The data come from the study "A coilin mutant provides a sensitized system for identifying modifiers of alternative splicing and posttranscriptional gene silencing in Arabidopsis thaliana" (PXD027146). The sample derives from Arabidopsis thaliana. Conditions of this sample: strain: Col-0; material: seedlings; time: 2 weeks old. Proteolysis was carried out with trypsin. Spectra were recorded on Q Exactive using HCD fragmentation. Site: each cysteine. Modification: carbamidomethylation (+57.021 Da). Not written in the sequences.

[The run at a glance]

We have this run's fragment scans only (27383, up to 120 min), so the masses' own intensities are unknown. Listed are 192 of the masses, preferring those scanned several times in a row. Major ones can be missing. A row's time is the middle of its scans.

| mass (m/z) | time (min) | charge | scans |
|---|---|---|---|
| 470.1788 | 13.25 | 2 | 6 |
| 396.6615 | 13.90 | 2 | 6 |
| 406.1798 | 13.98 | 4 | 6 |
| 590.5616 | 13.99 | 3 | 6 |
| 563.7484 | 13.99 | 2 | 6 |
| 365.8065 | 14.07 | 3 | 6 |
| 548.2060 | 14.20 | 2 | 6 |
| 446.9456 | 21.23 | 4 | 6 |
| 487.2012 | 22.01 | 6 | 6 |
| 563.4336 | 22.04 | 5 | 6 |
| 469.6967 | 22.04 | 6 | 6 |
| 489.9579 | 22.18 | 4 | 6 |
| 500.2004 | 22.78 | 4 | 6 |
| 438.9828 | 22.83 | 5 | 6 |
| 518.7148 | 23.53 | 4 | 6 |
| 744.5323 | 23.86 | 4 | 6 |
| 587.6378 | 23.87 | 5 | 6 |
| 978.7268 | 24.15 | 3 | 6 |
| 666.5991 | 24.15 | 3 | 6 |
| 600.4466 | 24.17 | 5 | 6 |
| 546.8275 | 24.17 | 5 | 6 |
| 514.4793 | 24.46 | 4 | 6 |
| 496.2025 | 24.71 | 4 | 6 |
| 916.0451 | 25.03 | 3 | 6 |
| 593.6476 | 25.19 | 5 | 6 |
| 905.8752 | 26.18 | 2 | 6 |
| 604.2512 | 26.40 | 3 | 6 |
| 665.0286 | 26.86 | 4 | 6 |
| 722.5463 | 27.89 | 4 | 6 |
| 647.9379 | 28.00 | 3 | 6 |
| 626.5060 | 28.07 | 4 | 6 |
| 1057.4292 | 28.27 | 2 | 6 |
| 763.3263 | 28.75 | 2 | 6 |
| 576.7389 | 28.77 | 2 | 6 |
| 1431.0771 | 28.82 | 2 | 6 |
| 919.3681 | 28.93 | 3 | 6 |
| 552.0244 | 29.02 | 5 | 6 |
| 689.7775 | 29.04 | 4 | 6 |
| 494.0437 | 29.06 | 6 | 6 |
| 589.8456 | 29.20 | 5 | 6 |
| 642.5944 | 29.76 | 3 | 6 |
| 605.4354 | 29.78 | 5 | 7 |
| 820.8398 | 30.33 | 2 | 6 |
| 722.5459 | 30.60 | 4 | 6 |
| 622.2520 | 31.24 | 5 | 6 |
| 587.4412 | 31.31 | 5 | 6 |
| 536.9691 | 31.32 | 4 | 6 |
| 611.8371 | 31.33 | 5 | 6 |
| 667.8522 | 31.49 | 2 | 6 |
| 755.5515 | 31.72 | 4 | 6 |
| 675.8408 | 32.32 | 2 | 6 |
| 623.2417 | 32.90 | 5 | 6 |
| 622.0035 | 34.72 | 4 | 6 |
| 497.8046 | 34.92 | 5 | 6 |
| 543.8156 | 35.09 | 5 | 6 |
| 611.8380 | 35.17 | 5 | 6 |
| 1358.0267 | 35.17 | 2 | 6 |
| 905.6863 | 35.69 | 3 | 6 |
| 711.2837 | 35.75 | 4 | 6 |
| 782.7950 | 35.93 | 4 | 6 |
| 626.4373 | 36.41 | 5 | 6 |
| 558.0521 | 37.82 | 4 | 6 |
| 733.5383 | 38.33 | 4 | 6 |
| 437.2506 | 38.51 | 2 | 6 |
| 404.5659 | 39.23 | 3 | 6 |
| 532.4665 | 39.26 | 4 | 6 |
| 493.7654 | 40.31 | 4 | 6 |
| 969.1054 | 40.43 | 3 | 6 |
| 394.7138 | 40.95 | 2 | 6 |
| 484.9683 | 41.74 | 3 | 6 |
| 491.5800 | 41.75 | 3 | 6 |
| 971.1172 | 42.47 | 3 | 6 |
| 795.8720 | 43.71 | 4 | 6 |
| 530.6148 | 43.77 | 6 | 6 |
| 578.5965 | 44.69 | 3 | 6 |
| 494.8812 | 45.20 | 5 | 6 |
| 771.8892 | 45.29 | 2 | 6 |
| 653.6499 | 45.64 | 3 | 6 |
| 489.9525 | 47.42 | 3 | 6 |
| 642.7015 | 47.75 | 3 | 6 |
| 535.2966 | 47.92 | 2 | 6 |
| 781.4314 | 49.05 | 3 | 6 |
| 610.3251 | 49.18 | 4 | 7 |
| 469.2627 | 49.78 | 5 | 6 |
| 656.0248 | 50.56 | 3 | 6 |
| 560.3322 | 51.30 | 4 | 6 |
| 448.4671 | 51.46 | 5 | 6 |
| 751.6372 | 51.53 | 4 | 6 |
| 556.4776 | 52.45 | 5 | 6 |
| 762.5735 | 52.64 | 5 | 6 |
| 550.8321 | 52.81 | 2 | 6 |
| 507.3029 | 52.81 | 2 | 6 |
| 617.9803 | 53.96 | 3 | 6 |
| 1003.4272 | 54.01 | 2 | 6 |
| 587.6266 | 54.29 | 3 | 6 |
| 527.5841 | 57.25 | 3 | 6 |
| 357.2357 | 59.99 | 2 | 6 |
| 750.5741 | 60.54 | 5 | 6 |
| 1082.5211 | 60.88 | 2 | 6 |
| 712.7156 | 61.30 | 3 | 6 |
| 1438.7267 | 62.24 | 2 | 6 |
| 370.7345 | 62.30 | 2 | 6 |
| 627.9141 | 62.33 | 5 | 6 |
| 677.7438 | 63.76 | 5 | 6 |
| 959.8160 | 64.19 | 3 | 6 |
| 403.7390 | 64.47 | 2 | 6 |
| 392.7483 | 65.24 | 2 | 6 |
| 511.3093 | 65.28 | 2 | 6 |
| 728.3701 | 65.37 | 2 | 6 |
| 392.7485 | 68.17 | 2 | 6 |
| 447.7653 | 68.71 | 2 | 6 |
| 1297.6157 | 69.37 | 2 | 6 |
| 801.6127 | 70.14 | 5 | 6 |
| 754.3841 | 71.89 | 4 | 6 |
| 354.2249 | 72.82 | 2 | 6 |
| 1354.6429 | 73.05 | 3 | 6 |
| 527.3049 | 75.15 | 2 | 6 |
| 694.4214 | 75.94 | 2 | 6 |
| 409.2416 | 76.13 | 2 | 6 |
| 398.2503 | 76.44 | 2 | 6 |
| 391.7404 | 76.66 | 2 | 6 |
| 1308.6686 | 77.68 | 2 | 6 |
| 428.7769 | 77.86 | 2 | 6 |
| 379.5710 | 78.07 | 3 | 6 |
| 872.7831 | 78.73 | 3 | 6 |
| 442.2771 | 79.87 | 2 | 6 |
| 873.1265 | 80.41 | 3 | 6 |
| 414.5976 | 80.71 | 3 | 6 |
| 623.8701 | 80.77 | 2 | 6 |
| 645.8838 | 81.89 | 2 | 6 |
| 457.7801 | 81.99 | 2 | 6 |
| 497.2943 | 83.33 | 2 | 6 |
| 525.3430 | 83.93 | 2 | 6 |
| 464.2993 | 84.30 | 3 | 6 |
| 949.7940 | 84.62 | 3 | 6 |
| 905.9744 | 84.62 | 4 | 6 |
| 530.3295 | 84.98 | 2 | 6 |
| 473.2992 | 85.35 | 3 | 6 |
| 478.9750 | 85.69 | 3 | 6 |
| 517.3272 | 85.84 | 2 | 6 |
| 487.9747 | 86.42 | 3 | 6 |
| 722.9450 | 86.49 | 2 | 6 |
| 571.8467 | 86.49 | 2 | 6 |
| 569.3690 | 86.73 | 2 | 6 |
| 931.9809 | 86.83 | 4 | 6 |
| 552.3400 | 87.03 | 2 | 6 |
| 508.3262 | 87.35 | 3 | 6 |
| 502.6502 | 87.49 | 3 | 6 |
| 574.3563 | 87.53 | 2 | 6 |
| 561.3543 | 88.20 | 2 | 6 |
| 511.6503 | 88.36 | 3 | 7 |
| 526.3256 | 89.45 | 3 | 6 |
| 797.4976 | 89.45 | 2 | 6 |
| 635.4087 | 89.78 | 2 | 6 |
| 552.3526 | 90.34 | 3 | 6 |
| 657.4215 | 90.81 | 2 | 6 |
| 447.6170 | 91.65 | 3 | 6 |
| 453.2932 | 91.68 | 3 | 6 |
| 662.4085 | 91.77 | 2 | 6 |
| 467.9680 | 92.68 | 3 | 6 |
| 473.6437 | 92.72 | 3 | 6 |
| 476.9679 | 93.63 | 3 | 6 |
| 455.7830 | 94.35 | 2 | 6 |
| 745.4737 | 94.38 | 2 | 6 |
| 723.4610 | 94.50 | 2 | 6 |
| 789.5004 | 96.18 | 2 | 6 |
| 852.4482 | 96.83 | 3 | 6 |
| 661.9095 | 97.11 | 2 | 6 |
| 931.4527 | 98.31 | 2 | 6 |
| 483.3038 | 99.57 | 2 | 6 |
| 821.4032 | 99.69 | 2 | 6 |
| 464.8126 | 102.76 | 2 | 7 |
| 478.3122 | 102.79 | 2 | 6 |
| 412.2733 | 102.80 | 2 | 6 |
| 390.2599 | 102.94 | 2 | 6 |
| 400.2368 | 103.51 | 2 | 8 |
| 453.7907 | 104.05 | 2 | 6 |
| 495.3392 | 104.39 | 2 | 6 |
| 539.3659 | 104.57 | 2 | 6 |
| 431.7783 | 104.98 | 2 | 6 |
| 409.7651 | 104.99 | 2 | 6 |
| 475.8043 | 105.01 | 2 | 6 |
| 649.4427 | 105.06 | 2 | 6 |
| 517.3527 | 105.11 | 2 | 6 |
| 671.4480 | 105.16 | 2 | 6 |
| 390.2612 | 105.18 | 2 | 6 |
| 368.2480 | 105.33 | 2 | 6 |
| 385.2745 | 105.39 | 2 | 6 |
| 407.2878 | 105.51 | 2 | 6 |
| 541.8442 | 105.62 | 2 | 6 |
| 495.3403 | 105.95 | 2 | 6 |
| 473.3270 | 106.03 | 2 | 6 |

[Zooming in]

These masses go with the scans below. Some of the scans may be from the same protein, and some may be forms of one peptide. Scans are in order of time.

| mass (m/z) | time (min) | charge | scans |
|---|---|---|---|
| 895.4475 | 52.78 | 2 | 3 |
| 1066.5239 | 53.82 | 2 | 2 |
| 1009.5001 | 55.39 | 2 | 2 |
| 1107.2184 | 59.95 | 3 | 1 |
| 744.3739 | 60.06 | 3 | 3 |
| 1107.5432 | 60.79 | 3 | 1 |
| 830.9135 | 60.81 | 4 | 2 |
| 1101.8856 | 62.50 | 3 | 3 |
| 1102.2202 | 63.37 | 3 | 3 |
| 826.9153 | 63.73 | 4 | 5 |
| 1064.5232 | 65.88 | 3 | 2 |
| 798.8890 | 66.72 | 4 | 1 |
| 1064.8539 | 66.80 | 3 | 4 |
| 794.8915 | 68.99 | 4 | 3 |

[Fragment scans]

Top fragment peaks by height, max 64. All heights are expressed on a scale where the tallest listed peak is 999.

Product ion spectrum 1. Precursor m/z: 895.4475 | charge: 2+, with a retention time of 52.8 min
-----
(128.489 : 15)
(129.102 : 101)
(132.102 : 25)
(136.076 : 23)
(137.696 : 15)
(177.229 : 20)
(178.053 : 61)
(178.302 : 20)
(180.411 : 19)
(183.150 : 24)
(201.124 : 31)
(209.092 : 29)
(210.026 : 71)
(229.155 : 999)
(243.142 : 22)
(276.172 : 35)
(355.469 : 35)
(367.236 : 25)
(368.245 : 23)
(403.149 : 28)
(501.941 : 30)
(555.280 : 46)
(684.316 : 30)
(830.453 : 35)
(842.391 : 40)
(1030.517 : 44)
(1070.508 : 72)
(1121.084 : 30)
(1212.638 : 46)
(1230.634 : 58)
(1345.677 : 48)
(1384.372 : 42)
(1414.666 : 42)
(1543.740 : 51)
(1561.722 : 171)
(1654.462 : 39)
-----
Best match: FKPLAGTDEASLDSEPL [fairly confident]
Annotation:
ion	m/z
y_2	229.16
b_15	1561.72
b_12	1230.63
b_15-H2O	1543.74
b_13	1345.68
b_12-H2O	1212.64
internal PLAGTD	555.28
b_10	1030.52
b_14-H2O	1414.67
b_2	276.17
b_8	830.45
internal SL	201.12
internal GTDE	403.15
y_1	132.10

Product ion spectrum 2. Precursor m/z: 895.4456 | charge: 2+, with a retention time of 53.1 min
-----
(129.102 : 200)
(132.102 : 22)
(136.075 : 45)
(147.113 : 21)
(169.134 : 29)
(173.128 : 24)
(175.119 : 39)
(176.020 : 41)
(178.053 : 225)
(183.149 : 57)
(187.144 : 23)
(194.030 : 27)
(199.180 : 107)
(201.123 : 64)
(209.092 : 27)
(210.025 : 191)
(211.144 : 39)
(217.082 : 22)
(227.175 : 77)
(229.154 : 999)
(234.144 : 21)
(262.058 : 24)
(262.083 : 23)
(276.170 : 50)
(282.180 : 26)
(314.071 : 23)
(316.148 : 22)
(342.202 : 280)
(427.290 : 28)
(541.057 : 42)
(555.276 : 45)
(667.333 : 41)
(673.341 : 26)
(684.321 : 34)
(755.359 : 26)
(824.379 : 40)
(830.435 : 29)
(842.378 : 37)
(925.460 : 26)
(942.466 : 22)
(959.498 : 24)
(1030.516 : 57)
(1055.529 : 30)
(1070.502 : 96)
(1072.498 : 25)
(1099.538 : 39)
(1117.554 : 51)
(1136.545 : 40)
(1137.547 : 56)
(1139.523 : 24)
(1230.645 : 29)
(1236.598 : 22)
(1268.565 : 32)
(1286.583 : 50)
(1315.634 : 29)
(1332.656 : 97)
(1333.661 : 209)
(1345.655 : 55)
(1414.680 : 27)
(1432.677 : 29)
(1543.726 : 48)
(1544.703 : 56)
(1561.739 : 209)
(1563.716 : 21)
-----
The same precursor as scan 1 and at about the same time. The peaks in common include scan 1's b_2, b_8, b_10, b_12, b_13, b_15, y_1 and y_2.
Best match: FKPLAGTDEASLDSEPL [confident]
Annotation:
ion	m/z
y_2	229.15
b_15	1561.74
internal SL	201.12
b_10	1030.52
b_15-NH3	1544.70
b_13	1345.66
b_11	1117.55
b_2	276.17
y_13-H2O	1286.58
b_15-H2O	1543.73
internal PLAGTD	555.28
b_11-H2O	1099.54
y_2-H2O	211.14
b_12	1230.65
b_14	1432.68
b_8	830.44
b_14-H2O	1414.68
internal PLA	282.18
y_6	673.34
internal SL-CO	173.13
b_9	959.50
internal TD	217.08
internal SLD	316.15
b_9-NH3	942.47
y_1	132.10

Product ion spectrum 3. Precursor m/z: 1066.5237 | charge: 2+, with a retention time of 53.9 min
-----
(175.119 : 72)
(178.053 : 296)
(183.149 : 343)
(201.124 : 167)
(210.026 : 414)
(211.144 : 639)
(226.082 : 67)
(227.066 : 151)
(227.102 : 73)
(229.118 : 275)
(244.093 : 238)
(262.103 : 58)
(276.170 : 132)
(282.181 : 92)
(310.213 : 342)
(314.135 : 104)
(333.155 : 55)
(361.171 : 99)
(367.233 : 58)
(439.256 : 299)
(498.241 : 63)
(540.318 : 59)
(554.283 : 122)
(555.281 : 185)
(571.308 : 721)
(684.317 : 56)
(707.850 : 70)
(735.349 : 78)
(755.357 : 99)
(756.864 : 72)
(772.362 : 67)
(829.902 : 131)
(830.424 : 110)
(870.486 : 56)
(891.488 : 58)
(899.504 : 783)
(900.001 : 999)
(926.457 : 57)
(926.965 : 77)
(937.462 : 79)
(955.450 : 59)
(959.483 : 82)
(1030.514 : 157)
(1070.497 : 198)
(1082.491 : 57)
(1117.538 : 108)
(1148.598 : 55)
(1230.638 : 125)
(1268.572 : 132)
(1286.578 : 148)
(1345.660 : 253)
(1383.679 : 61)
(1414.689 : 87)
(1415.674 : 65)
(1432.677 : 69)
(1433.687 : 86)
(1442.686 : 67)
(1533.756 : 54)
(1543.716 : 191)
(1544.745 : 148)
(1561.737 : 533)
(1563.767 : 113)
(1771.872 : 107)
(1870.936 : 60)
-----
Compared with scan 1, this peptide measures about 342.15 Da heavier. Recurring here: scan 1's b_2, b_10, b_12, b_13 and b_15. Shifted by that mass: scan 1's y_2 to 571.31 (y_5 here).
Best match: FKPLAGTDEASLDSEPLVEN [confident]
Annotation:
ion	m/z
y_5	571.31
b_15	1561.74
internal PLV	310.21
internal EPLV	439.26
b_13	1345.66
y_2-H2O	244.09
b_15-H2O	1543.72
b_10	1030.51
b_2	276.17
b_16++	829.90
b_12	1230.64
y_5-NH3	554.28
b_11	1117.54
b_17	1771.87
internal SEP	314.14
y_3	361.17
internal PLA	282.18
b_14-H2O	1414.69
b_14 M+1	1433.69
b_9	959.48
b_18-H2O++	926.97
b_14-H2O++	707.85
b_14	1432.68
b_15-H2O++	772.36
b_14-NH3	1415.67
b_18	1870.94
b_5-NH3	540.32
y_2	262.10

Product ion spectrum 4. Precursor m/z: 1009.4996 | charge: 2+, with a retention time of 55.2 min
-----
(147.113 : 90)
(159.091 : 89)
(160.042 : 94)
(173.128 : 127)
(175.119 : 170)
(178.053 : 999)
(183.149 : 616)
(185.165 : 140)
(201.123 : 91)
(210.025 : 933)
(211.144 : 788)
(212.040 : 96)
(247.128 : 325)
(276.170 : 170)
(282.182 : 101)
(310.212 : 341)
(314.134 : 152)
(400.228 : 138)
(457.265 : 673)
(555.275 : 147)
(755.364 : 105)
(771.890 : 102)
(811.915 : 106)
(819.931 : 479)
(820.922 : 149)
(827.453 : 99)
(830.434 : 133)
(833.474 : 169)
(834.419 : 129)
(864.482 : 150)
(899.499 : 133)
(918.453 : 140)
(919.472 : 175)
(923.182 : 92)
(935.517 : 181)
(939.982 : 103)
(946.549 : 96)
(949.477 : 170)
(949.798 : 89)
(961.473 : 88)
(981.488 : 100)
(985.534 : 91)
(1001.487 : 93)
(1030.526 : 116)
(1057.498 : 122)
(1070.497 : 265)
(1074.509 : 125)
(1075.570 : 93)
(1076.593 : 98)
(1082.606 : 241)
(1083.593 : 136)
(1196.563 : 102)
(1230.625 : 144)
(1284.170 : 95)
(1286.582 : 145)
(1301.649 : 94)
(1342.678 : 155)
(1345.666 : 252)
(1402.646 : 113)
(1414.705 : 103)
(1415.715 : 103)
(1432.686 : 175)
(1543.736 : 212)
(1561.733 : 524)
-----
Compared with scan 3, this peptide measures about 114.05 Da lighter. Recurring here: that scan's b_2, b_10, b_12, b_13, b_14 and b_15. Shifted by that mass: that scan's y_3 to 247.13 (y_2 here), y_5 to 457.27 (y_4 here).
Best match: FKPLAGTDEASLDSEPLVE [fairly confident]
Annotation:
ion	m/z
y_4	457.27
b_15	1561.73
internal PLV	310.21
y_2	247.13
b_13	1345.67
b_15-H2O	1543.74
b_14	1432.69
b_2	276.17
internal SEP	314.13
internal PLAGTD	555.28
b_12	1230.63
b_8	830.43
b_10	1030.53
b_14-H2O M+1	1415.72
b_14-H2O	1414.71
internal PLA	282.18

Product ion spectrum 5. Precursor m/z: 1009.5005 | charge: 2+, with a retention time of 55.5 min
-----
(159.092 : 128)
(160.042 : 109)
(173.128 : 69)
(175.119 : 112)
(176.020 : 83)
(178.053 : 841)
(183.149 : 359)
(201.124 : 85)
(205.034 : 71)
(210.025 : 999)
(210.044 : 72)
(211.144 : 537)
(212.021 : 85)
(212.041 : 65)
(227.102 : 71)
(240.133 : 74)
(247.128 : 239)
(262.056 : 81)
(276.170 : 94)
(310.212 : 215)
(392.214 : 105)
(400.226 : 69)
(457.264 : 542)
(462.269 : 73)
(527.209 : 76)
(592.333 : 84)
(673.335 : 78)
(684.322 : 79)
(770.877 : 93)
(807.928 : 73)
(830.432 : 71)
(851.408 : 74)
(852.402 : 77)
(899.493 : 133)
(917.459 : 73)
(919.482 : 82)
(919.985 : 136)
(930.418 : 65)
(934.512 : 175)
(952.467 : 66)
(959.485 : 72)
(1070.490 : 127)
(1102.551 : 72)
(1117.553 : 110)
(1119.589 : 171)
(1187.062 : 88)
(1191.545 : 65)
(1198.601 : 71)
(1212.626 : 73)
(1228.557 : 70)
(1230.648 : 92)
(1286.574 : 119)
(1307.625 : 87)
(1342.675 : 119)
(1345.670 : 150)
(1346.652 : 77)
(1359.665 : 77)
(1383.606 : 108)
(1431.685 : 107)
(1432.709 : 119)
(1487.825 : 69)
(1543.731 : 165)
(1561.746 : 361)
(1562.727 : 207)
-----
The same precursor as scan 4 and at about the same time. The peaks in common include scan 4's b_2, b_8, b_12, b_13, b_14, b_15, y_2 and y_4.
Best match: FKPLAGTDEASLDSEPLVE [confident]
Annotation:
ion	m/z
y_4	457.26
b_15	1561.75
y_2	247.13
internal PLV	310.21
b_15-H2O	1543.73
b_13	1345.67
b_14	1432.71
b_11	1117.55
b_2	276.17
b_12	1230.65
y_6	673.34
b_12-H2O	1212.63
b_9	959.49
b_8	830.43

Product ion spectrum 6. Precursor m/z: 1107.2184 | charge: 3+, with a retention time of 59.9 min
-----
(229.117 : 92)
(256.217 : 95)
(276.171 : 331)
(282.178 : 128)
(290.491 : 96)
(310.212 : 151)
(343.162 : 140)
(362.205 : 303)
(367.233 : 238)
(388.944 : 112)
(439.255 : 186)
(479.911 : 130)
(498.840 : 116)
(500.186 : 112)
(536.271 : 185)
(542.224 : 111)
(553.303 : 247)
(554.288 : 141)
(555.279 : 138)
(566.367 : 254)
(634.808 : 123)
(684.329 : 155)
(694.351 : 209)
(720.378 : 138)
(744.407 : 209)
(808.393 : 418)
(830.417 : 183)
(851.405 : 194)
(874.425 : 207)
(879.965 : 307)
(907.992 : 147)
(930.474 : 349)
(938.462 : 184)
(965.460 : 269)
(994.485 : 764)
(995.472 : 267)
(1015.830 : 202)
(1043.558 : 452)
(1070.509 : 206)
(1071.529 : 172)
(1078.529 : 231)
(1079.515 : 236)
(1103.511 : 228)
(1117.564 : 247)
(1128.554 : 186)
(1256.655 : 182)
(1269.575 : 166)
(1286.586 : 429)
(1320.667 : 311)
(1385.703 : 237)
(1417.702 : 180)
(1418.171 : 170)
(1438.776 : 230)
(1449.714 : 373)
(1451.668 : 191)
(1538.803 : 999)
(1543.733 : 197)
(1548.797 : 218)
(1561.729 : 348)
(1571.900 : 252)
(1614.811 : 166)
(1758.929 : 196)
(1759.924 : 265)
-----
Against scan 3, the neutral mass is about 1187.60 Da heavier. Shared peaks include that scan's b_2 and b_15. Shifted by that mass: scan 3's y_2 to 1449.71 (y_12 here), y_3 to 1548.80 (y_13 here), y_5 to 1758.93 (y_15 here).
Best match: FKPLAGTDEASLDSEPLVENVLWNGNM(ox)TKK [fairly confident]
Annotation:
ion	m/z
y_8	994.49
y_7	808.39
y_12	1449.71
b_15	1561.73
b_2	276.17
y_11	1320.67
y_15++	879.97
y_15 M+1	1759.92
internal PLVEN	553.30
b_11	1117.56
y_13	1548.80
y_7-CH4SO	744.41
y_6	694.35
b_15-H2O	1543.73
y_15	1758.93
internal EPLV	439.26
b_23++	1256.66
y_26++	1417.70
internal PLV	310.21
y_9++	554.29
internal VEN	343.16
internal PLAGTD	555.28

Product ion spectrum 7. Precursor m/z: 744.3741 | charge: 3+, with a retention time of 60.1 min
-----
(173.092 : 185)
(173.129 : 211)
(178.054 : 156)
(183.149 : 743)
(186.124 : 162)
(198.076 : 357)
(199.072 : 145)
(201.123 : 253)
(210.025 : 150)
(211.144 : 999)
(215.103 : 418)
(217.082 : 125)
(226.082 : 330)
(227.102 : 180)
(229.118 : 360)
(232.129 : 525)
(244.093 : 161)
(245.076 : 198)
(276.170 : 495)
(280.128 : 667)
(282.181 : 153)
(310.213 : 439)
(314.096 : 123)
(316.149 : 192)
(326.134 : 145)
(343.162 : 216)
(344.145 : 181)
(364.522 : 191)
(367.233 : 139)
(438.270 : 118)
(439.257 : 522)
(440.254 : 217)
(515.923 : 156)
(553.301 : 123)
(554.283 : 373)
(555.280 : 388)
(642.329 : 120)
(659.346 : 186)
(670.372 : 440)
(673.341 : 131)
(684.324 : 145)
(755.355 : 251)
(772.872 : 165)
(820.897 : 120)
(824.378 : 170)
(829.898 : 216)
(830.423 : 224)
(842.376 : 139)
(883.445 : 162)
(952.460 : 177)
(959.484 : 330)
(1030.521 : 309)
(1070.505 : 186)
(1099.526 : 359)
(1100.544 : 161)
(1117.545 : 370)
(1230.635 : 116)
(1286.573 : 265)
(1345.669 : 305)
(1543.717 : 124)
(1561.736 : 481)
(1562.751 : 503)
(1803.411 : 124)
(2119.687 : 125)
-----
Compared with scan 3, the neutral mass is about 99.07 Da heavier. The peaks in common include that scan's b_2, b_9, b_10, b_11, b_12, b_13, b_15 and b_16++. Moved by the same mass: that scan's y_5 to 670.37 (y_6 here).
Best match: FKPLAGTDEASLDSEPLVENV [fairly confident]
Annotation:
ion	m/z
y_2	232.13
internal EPLV	439.26
b_15 M+1	1562.75
b_2	276.17
b_15	1561.74
y_6	670.37
internal PLV	310.21
y_2-NH3	215.10
internal PLAGTD	555.28
b_11	1117.55
b_9	959.48
b_10	1030.52
b_13	1345.67
y_3-H2O	343.16
b_16++	829.90
internal SLD	316.15
y_3-NH3	344.15
internal PLA	282.18
b_13++	673.34
b_15-H2O	1543.72
internal PLVEN	553.30
b_16-H2O++	820.90
b_12	1230.64

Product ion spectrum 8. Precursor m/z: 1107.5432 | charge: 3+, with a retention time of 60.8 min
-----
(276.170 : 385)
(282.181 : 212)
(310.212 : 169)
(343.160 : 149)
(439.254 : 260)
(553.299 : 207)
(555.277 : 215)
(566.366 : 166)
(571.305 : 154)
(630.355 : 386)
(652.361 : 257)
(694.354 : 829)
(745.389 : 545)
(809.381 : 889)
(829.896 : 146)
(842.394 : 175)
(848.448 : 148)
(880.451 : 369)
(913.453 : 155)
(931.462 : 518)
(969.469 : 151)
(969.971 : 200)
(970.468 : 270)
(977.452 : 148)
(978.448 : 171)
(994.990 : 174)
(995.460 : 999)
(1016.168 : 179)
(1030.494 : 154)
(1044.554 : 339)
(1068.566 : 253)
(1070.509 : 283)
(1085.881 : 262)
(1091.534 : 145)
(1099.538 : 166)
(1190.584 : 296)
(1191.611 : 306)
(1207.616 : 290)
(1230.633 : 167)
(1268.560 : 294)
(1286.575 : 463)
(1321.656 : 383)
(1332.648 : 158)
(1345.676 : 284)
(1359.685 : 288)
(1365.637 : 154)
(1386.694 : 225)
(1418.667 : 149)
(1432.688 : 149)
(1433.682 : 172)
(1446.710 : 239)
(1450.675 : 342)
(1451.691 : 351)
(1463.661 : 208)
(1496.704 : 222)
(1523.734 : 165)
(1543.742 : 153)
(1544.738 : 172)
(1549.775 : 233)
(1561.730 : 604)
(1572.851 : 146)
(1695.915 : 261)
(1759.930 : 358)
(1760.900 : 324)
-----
Relative to scan 6, the neutral mass is about 0.97 Da heavier. The peaks in common include scan 6's b_2, b_15 and y_6. Shifted by that mass: that scan's y_7 to 809.38, y_8 to 995.46, y_11 to 1321.66, y_12 to 1450.68, y_13 to 1549.78.
Best match: FKPLAGTDEASLDSEPLVENVLWN(deam)GNM(ox)TKK [fairly confident]
Annotation:
ion	m/z
y_8	995.46
y_7	809.38
y_6	694.35
b_15	1561.73
y_8-CH4SO	931.46
y_6-CH4SO	630.36
b_2	276.17
y_11	1321.66
y_15++	880.45
y_15	1759.93
y_12 M+1	1451.69
y_12	1450.68
y_10-NH3	1190.58
y_10	1207.62
b_13	1345.68
internal EPLV	439.25
internal PLVENV	652.36
y_13	1549.78
y_12-CH4SO	1386.69
internal PLAGTD	555.28
internal PLA	282.18
internal PLVEN	553.30
b_15-NH3	1544.74
y_12-NH3	1433.68
y_8-NH3	978.45
internal PLV	310.21
b_12	1230.63
b_11-H2O	1099.54
b_28++	1523.73
b_15-H2O	1543.74
internal VEN	343.16
b_14	1432.69
y_8-H2O	977.45
b_16++	829.90
y_9-NH3	1091.53

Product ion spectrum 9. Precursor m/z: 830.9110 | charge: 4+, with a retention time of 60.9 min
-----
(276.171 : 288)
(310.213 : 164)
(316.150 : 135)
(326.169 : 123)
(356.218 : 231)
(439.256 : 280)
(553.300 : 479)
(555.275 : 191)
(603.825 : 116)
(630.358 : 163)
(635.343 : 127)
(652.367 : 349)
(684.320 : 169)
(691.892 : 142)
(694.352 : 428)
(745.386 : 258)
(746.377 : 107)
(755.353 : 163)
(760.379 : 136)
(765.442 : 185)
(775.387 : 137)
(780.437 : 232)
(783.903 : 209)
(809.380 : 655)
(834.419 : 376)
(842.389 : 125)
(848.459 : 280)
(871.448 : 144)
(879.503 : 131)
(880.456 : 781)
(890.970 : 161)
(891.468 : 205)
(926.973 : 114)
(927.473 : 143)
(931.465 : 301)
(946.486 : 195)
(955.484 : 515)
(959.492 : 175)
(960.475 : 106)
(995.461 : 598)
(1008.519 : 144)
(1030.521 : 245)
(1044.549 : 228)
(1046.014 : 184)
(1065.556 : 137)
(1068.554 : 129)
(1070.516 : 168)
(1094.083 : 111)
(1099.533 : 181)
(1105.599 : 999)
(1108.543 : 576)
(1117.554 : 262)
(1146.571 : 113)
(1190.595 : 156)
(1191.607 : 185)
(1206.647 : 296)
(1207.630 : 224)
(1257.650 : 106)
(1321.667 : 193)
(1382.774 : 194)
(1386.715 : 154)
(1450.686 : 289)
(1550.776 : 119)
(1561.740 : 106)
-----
The same neutral mass as scan 8, in a different charge state and at about the same time. Recurring here: that scan's b_2, b_15, y_6, y_7, y_8, y_11, y_12 and y_15++.
Best match: FKPLAGTDEASLDSEPLVENVLWN(deam)GNM(ox)TKK [fairly confident]
Annotation:
ion	m/z
y_15++	880.46
y_7	809.38
y_8	995.46
y_9	1108.54
internal PLVEN	553.30
y_6	694.35
internal PLVENV	652.37
y_8-CH4SO	931.47
y_12	1450.69
b_2	276.17
internal EPLV	439.26
y_15-CH4SO++	848.46
b_11	1117.55
y_7-CH4SO	745.39
b_10	1030.52
y_9-CH4SO	1044.55
y_11	1321.67
internal PLAGTD	555.28
y_10-NH3 M+1	1191.61
y_18++	1046.01
b_11-H2O	1099.53
b_9	959.49
internal PLV	310.21
y_6-CH4SO	630.36
y_10-NH3	1190.60
y_15-H2O++	871.45
b_18-NH3++	927.47
y_13++	775.39
internal SLD	316.15
b_18-H2O++	926.97
y_11-CH4SO	1257.65
b_15	1561.74

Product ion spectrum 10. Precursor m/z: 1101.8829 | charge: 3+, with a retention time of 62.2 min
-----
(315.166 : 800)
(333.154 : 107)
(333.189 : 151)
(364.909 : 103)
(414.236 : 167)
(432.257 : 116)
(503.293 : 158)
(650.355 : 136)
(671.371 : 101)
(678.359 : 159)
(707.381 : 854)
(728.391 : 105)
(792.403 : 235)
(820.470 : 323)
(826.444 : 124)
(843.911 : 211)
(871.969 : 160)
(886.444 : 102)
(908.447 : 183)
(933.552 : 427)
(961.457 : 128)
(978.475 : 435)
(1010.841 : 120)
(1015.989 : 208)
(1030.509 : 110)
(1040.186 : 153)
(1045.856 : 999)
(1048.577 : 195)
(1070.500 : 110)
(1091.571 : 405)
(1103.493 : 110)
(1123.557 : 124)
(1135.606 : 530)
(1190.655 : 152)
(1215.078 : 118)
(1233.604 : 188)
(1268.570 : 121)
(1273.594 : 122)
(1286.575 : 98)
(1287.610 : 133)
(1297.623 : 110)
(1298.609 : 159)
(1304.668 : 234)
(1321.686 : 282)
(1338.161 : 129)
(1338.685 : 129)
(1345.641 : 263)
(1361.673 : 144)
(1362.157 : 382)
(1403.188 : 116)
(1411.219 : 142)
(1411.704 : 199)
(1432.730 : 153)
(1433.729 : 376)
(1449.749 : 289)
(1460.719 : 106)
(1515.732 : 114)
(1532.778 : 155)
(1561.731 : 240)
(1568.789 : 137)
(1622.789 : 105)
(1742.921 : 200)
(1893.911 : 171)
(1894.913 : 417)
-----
Relative to scan 6, this peptide measures about 16.01 Da lighter. Shared peaks include scan 6's b_15. Moved by the same mass: scan 6's y_6 to 678.36, y_7 to 792.40, y_8 to 978.48, y_11 to 1304.67, y_12 to 1433.73.
Best match: FKPLAGTDEASLDSEPLVENVLWNGNMTKK [fairly confident]
Annotation:
ion	m/z
y_8	978.48
y_9	1091.57
y_12	1433.73
b_13	1345.64
b_15	1561.73
y_7	792.40
y_11	1304.67
y_15	1742.92
y_15++	871.97
y_6	678.36
y_13	1532.78
y_10	1190.66
y_8-NH3	961.46
y_13-NH3	1515.73
b_10	1030.51
b_17++	886.44

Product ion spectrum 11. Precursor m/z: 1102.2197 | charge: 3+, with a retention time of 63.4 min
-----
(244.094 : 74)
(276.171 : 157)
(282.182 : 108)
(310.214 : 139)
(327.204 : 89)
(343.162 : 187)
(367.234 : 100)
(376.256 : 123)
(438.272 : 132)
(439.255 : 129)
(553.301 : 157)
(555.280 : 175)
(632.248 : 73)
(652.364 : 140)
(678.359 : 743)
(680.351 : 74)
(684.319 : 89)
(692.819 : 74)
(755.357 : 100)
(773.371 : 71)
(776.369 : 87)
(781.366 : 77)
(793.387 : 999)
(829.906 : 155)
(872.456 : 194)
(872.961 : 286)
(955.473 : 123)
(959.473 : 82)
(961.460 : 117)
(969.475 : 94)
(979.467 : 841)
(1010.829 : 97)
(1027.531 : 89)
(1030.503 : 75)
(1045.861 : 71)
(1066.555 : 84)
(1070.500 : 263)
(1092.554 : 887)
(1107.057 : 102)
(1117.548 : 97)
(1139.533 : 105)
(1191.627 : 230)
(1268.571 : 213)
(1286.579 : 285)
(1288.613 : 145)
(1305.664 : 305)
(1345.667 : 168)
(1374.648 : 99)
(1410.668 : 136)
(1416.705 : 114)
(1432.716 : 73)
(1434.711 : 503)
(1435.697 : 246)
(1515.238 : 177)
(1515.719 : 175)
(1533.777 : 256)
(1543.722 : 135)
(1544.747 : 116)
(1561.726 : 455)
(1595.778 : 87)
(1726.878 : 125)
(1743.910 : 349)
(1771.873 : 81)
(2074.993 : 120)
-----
Relative to scan 10, the neutral mass is about 1.01 Da heavier. The peaks in common include that scan's b_10, b_13, b_15 and y_6. Shifted by that mass: that scan's y_8 to 979.47, y_11 to 1305.66, y_12 to 1434.71, y_13 to 1533.78, y_15 to 1743.91.
Best match: FKPLAGTDEASLDSEPLVENVLWN(deam)GNMTKK [confident]
Annotation:
ion	m/z
y_7	793.39
y_9	1092.55
y_8	979.47
y_6	678.36
y_12	1434.71
b_15	1561.73
y_15	1743.91
y_11	1305.66
y_15++ M+1	872.96
y_13	1533.78
y_10	1191.63
y_15++	872.46
internal VEN	343.16
y_28++	1515.24
internal PLAGTD	555.28
b_28++	1515.72
b_13	1345.67
b_2	276.17
internal PLVEN	553.30
b_16++	829.91
y_11-NH3	1288.61
internal PLVENV	652.36
internal PLV	310.21
b_15-H2O	1543.72
internal EPLV	439.26
y_15-NH3	1726.88
y_3	376.26
y_18	2074.99
y_8-H2O	961.46
y_12-H2O	1416.71
internal PLA	282.18
b_21++	1107.06
y_25++	1374.65
b_11	1117.55
internal NVL	327.20
y_7-NH3	776.37
b_9	959.47
b_17	1771.87
b_15++	781.37
b_10	1030.50
internal EN	244.09
b_14	1432.72

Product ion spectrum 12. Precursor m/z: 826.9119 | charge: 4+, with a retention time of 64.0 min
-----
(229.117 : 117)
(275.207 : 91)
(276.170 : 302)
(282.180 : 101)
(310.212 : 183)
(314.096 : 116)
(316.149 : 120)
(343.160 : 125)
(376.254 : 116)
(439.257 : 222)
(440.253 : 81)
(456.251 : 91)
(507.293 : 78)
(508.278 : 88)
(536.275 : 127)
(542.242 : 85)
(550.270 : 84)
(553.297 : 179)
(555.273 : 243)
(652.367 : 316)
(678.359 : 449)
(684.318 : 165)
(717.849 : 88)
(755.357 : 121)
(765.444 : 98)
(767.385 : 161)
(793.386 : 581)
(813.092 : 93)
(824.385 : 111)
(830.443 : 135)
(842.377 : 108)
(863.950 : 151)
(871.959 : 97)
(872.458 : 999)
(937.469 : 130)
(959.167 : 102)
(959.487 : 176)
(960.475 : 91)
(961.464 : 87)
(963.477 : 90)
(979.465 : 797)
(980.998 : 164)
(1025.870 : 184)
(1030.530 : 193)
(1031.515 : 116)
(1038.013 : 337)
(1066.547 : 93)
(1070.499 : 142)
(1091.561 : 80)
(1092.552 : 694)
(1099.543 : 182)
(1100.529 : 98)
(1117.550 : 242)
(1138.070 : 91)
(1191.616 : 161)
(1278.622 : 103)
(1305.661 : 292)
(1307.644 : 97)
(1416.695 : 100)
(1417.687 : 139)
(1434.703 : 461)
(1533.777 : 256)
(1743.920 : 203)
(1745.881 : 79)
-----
The same neutral mass as scan 11, at another charge. Shared peaks include that scan's y_8, y_9, y_10, y_11, y_12, y_13, y_15 and y_15++.
Best match: FKPLAGTDEASLDSEPLVENVLWN(deam)GNMTKK [confident]
Annotation:
ion	m/z
y_15++	872.46
y_8	979.47
y_9	1092.55
y_7	793.39
y_12	1434.70
y_6	678.36
y_18++	1038.01
internal PLVENV	652.37
b_2	276.17
y_11	1305.66
y_13	1533.78
internal PLAGTD	555.27
b_11	1117.55
internal EPLV	439.26
y_15	1743.92
b_10	1030.53
internal PLV	310.21
b_11-H2O	1099.54
internal PLVEN	553.30
b_9	959.49
y_13++	767.39
y_10	1191.62
y_15-NH3++	863.95
y_12-NH3	1417.69
b_8	830.44
internal VEN	343.16
internal SLD	316.15
internal LD	229.12
y_3	376.25
internal PLA	282.18
y_12-H2O	1416.70
b_11-NH3	1100.53
y_20++	1138.07
y_2	275.21
y_12++	717.85
y_8-H2O	961.46
b_11-H2O++	550.27
internal PLAGT	440.25
y_4	507.29

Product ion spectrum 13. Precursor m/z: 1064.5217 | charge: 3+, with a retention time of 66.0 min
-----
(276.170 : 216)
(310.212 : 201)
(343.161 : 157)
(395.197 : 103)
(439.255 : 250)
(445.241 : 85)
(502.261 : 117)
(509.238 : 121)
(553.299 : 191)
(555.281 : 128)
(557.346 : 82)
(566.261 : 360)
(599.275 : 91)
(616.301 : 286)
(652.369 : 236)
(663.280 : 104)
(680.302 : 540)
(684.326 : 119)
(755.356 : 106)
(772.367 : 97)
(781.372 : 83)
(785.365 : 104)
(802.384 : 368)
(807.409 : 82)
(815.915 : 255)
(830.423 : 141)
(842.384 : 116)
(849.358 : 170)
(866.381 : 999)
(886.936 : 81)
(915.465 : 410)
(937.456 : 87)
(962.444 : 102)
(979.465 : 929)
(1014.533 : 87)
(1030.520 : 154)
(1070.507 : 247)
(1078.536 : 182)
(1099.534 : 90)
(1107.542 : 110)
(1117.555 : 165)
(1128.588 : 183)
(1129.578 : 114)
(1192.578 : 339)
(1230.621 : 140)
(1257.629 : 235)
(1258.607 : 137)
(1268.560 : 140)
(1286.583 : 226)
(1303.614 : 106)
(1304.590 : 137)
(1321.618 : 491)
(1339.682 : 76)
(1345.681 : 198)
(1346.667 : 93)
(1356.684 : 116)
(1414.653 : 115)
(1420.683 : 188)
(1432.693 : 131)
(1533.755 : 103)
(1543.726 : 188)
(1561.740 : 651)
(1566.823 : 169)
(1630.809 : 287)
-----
Against scan 6, this peptide measures about 128.09 Da lighter. Shared peaks include that scan's b_2, b_11 and b_15. Moved by the same mass: that scan's y_6 to 566.26 (y_5 here), y_7 to 680.30 (y_6 here), y_8 to 866.38 (y_7 here), y_11 to 1192.58 (y_10 here), y_12 to 1321.62 (y_11 here).
Best match: FKPLAGTDEASLDSEPLVENVLWNGNM(ox)TK [confident]
Annotation:
ion	m/z
y_7	866.38
y_8	979.47
b_15	1561.74
y_6	680.30
y_11	1321.62
y_8-CH4SO	915.47
y_7-CH4SO	802.38
y_5	566.26
y_10	1192.58
y_14	1630.81
y_6-CH4SO	616.30
y_14++	815.92
internal EPLV	439.26
internal PLVENV	652.37
b_2	276.17
internal PLV	310.21
internal PLVEN	553.30
b_15-H2O	1543.73
y_12	1420.68
y_9	1078.54
y_7-NH3	849.36
y_14-CH4SO	1566.82
b_11	1117.56
internal VEN	343.16
b_10	1030.52
b_12	1230.62
y_11-NH3	1304.59
b_14	1432.69
y_4	509.24
y_5-CH4SO	502.26
y_12-CH4SO	1356.68
y_11-H2O	1303.61
y_6-NH3	663.28
y_13	1533.76
y_3	395.20
y_8-NH3	962.44
b_15-H2O++	772.37
b_11-H2O	1099.53
y_9-CH4SO	1014.53
y_4-CH4SO	445.24
b_15++	781.37
b_5	557.35
y_14-NH3++	807.41

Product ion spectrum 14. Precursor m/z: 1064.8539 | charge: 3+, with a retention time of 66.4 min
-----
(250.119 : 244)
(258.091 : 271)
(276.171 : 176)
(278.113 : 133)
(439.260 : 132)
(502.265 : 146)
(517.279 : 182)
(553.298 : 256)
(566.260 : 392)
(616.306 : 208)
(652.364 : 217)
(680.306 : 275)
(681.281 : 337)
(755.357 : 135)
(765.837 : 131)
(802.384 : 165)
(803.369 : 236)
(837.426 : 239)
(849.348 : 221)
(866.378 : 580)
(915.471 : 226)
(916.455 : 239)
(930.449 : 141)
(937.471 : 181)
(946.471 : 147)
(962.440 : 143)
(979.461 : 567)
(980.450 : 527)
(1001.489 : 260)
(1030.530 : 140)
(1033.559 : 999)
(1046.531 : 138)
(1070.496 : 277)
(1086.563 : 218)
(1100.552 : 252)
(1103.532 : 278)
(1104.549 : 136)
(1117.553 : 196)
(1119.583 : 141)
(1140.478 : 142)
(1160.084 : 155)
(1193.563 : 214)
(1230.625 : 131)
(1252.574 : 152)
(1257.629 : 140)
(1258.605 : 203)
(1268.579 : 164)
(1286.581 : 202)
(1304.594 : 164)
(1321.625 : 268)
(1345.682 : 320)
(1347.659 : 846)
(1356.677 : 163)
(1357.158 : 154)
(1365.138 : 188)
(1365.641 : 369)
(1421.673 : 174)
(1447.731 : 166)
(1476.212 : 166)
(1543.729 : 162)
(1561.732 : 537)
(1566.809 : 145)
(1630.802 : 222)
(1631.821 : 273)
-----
Relative to scan 13, the neutral mass is about 1.00 Da heavier. Shared peaks include that scan's b_10, b_11, b_12, b_15, y_5, y_6, y_7 and y_8. Shifted by that mass: that scan's y_10 to 1193.56, y_12 to 1421.67, y_14 to 1631.82.
Best match: FKPLAGTDEASLDSEPLVEN(deam)VLWNGNM(ox)TK [leaning]
Annotation:
ion	m/z
y_7	866.38
y_8	979.46
b_15	1561.73
y_5	566.26
b_13	1345.68
y_6	680.31
y_14	1631.82
y_8-CH4SO	915.47
y_7-NH3	849.35
y_10	1193.56
y_6-CH4SO	616.31
y_11-CH4SO	1258.61
b_11	1117.55
b_2	276.17
y_12	1421.67
y_7-CH4SO	802.38
y_11-H2O	1304.59
b_15-H2O	1543.73
y_5-CH4SO	502.27
y_8-NH3	962.44
b_10	1030.53
b_12	1230.63

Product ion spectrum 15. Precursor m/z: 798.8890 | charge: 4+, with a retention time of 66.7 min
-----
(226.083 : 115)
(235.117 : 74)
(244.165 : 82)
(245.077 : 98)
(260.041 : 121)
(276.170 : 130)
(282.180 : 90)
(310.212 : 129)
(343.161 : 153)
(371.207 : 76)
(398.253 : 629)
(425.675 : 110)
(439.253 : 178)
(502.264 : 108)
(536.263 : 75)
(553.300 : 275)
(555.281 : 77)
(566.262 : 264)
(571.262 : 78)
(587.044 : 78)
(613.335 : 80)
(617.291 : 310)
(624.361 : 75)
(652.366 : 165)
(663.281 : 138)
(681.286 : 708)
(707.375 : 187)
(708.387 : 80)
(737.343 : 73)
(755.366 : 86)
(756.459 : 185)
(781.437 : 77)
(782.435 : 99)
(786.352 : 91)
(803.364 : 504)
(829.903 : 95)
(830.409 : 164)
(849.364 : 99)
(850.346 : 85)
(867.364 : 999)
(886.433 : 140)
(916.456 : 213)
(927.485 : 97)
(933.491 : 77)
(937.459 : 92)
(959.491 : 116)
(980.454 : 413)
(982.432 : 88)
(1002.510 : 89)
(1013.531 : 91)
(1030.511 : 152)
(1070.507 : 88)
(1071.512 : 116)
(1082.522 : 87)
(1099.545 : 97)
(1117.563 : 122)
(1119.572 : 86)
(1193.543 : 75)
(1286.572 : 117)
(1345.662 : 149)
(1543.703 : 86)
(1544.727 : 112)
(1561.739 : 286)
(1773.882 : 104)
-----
Compared with scan 13, the neutral mass is about 0.98 Da heavier. Recurring here: scan 13's b_2, b_10, b_11, b_15 and y_5. Shifted by that mass: scan 13's y_6 to 681.29, y_7 to 867.36, y_8 to 980.45, y_10 to 1193.54.
Best match: FKPLAGTDEASLDSEPLVENVLWN(deam)GNM(ox)TK [fairly confident]
Annotation:
ion	m/z
y_7	867.36
y_6	681.29
y_7-CH4SO	803.36
y_8	980.45
y_6-CH4SO	617.29
b_15	1561.74
internal PLVEN	553.30
y_5	566.26
y_8-CH4SO	916.46
internal EPLV	439.25
internal PLVENV	652.37
b_16++ M+1	830.41
internal VEN	343.16
b_10	1030.51
b_13	1345.66
b_17++	886.43
y_6-H2O	663.28
b_2	276.17
internal PLV	310.21
b_11	1117.56
b_9	959.49
b_15-NH3	1544.73
y_7-NH3++	425.68
y_5-CH4SO	502.26
y_7-H2O	849.36
internal DE	245.08
b_11-H2O	1099.55
b_16++	829.90
internal PLA	282.18
b_15-H2O	1543.70
y_7-NH3	850.35
y_10	1193.54

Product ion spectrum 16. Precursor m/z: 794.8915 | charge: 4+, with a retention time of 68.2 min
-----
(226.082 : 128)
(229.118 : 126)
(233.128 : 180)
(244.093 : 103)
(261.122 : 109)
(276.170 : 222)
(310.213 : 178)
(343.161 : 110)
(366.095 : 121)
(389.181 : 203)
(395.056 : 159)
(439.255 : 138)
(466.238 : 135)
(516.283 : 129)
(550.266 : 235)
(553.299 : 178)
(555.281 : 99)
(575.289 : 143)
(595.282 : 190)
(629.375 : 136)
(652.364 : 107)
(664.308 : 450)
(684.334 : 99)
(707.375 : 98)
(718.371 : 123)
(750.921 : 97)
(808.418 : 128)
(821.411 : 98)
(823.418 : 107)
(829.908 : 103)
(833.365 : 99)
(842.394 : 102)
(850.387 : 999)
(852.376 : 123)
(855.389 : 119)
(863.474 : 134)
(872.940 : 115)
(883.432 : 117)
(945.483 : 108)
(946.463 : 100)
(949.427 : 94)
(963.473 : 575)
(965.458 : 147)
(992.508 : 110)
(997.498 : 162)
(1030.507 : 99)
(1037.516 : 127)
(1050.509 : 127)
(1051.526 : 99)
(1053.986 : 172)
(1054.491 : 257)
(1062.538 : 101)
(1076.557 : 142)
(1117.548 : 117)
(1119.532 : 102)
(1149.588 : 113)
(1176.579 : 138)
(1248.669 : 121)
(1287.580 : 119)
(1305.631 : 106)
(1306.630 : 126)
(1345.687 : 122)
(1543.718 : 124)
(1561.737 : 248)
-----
Best match: FKPLAGTDEASLDSEPLVENVLWNGNMTK picked at isotope +1 [doubtful]; else FKPLAGTDEASLDSEPLVEN(deam)VLWNGNMTK [doubtful]
Deamidation and a 13C precursor both add about 1 Da.
Annotation (best match):
ion	m/z
y_7	850.39
y_8	963.47
y_6	664.31
b_15	1561.74
y_5	550.27
b_2	276.17
internal PLV	310.21
internal PLVEN	553.30
y_10	1176.58
internal EPLV	439.26
y_11 M+1	1306.63
b_15-H2O	1543.72
b_11	1117.55
internal VEN	343.16
internal PLVENV	652.36
y_11	1305.63
b_16++	829.91
y_9	1062.54
b_10	1030.51
y_7-NH3	833.37
internal PLAGTD	555.28

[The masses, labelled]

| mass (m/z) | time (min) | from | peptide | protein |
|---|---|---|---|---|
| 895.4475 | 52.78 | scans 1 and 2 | FKPLAGTDEASLDSEPL | COIL |
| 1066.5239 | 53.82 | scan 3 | FKPLAGTDEASLDSEPLVEN | COIL |
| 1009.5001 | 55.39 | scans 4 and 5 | FKPLAGTDEASLDSEPLVE | COIL |
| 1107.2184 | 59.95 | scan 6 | FKPLAGTDEASLDSEPLVENVLWNGNM(ox)TKK | COIL |
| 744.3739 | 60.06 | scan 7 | FKPLAGTDEASLDSEPLVENV | COIL |
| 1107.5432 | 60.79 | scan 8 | FKPLAGTDEASLDSEPLVENVLWN(deam)GNM(ox)TKK | COIL |
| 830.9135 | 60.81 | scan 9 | FKPLAGTDEASLDSEPLVENVLWN(deam)GNM(ox)TKK | COIL |
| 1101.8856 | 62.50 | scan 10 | FKPLAGTDEASLDSEPLVENVLWNGNMTKK | COIL |
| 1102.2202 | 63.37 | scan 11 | FKPLAGTDEASLDSEPLVENVLWN(deam)GNMTKK | COIL |
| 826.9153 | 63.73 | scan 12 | FKPLAGTDEASLDSEPLVENVLWN(deam)GNMTKK | COIL |
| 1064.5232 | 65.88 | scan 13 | FKPLAGTDEASLDSEPLVENVLWNGNM(ox)TK | COIL |
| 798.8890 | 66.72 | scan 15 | FKPLAGTDEASLDSEPLVENVLWN(deam)GNM(ox)TK | COIL |
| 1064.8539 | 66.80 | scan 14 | FKPLAGTDEASLDSEPLVEN(deam)VLWNGNM(ox)TK (uncertain) | COIL, if the peptide is right |
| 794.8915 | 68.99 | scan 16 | FKPLAGTDEASLDSEPLVENVLWNGNMTK picked at isotope +1 (only a guess) | COIL, if the peptide is right |

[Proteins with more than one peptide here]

- Scans 1, 2, 3, 4, 5, 6, 7, 8, 9, 10, 11, 12, 13 and 15: 6 peptides of Coilin (COIL, Q8RWK8). These scans cover residues 340-369 of its 608 residues. Scans 14 and 16 may belong here too.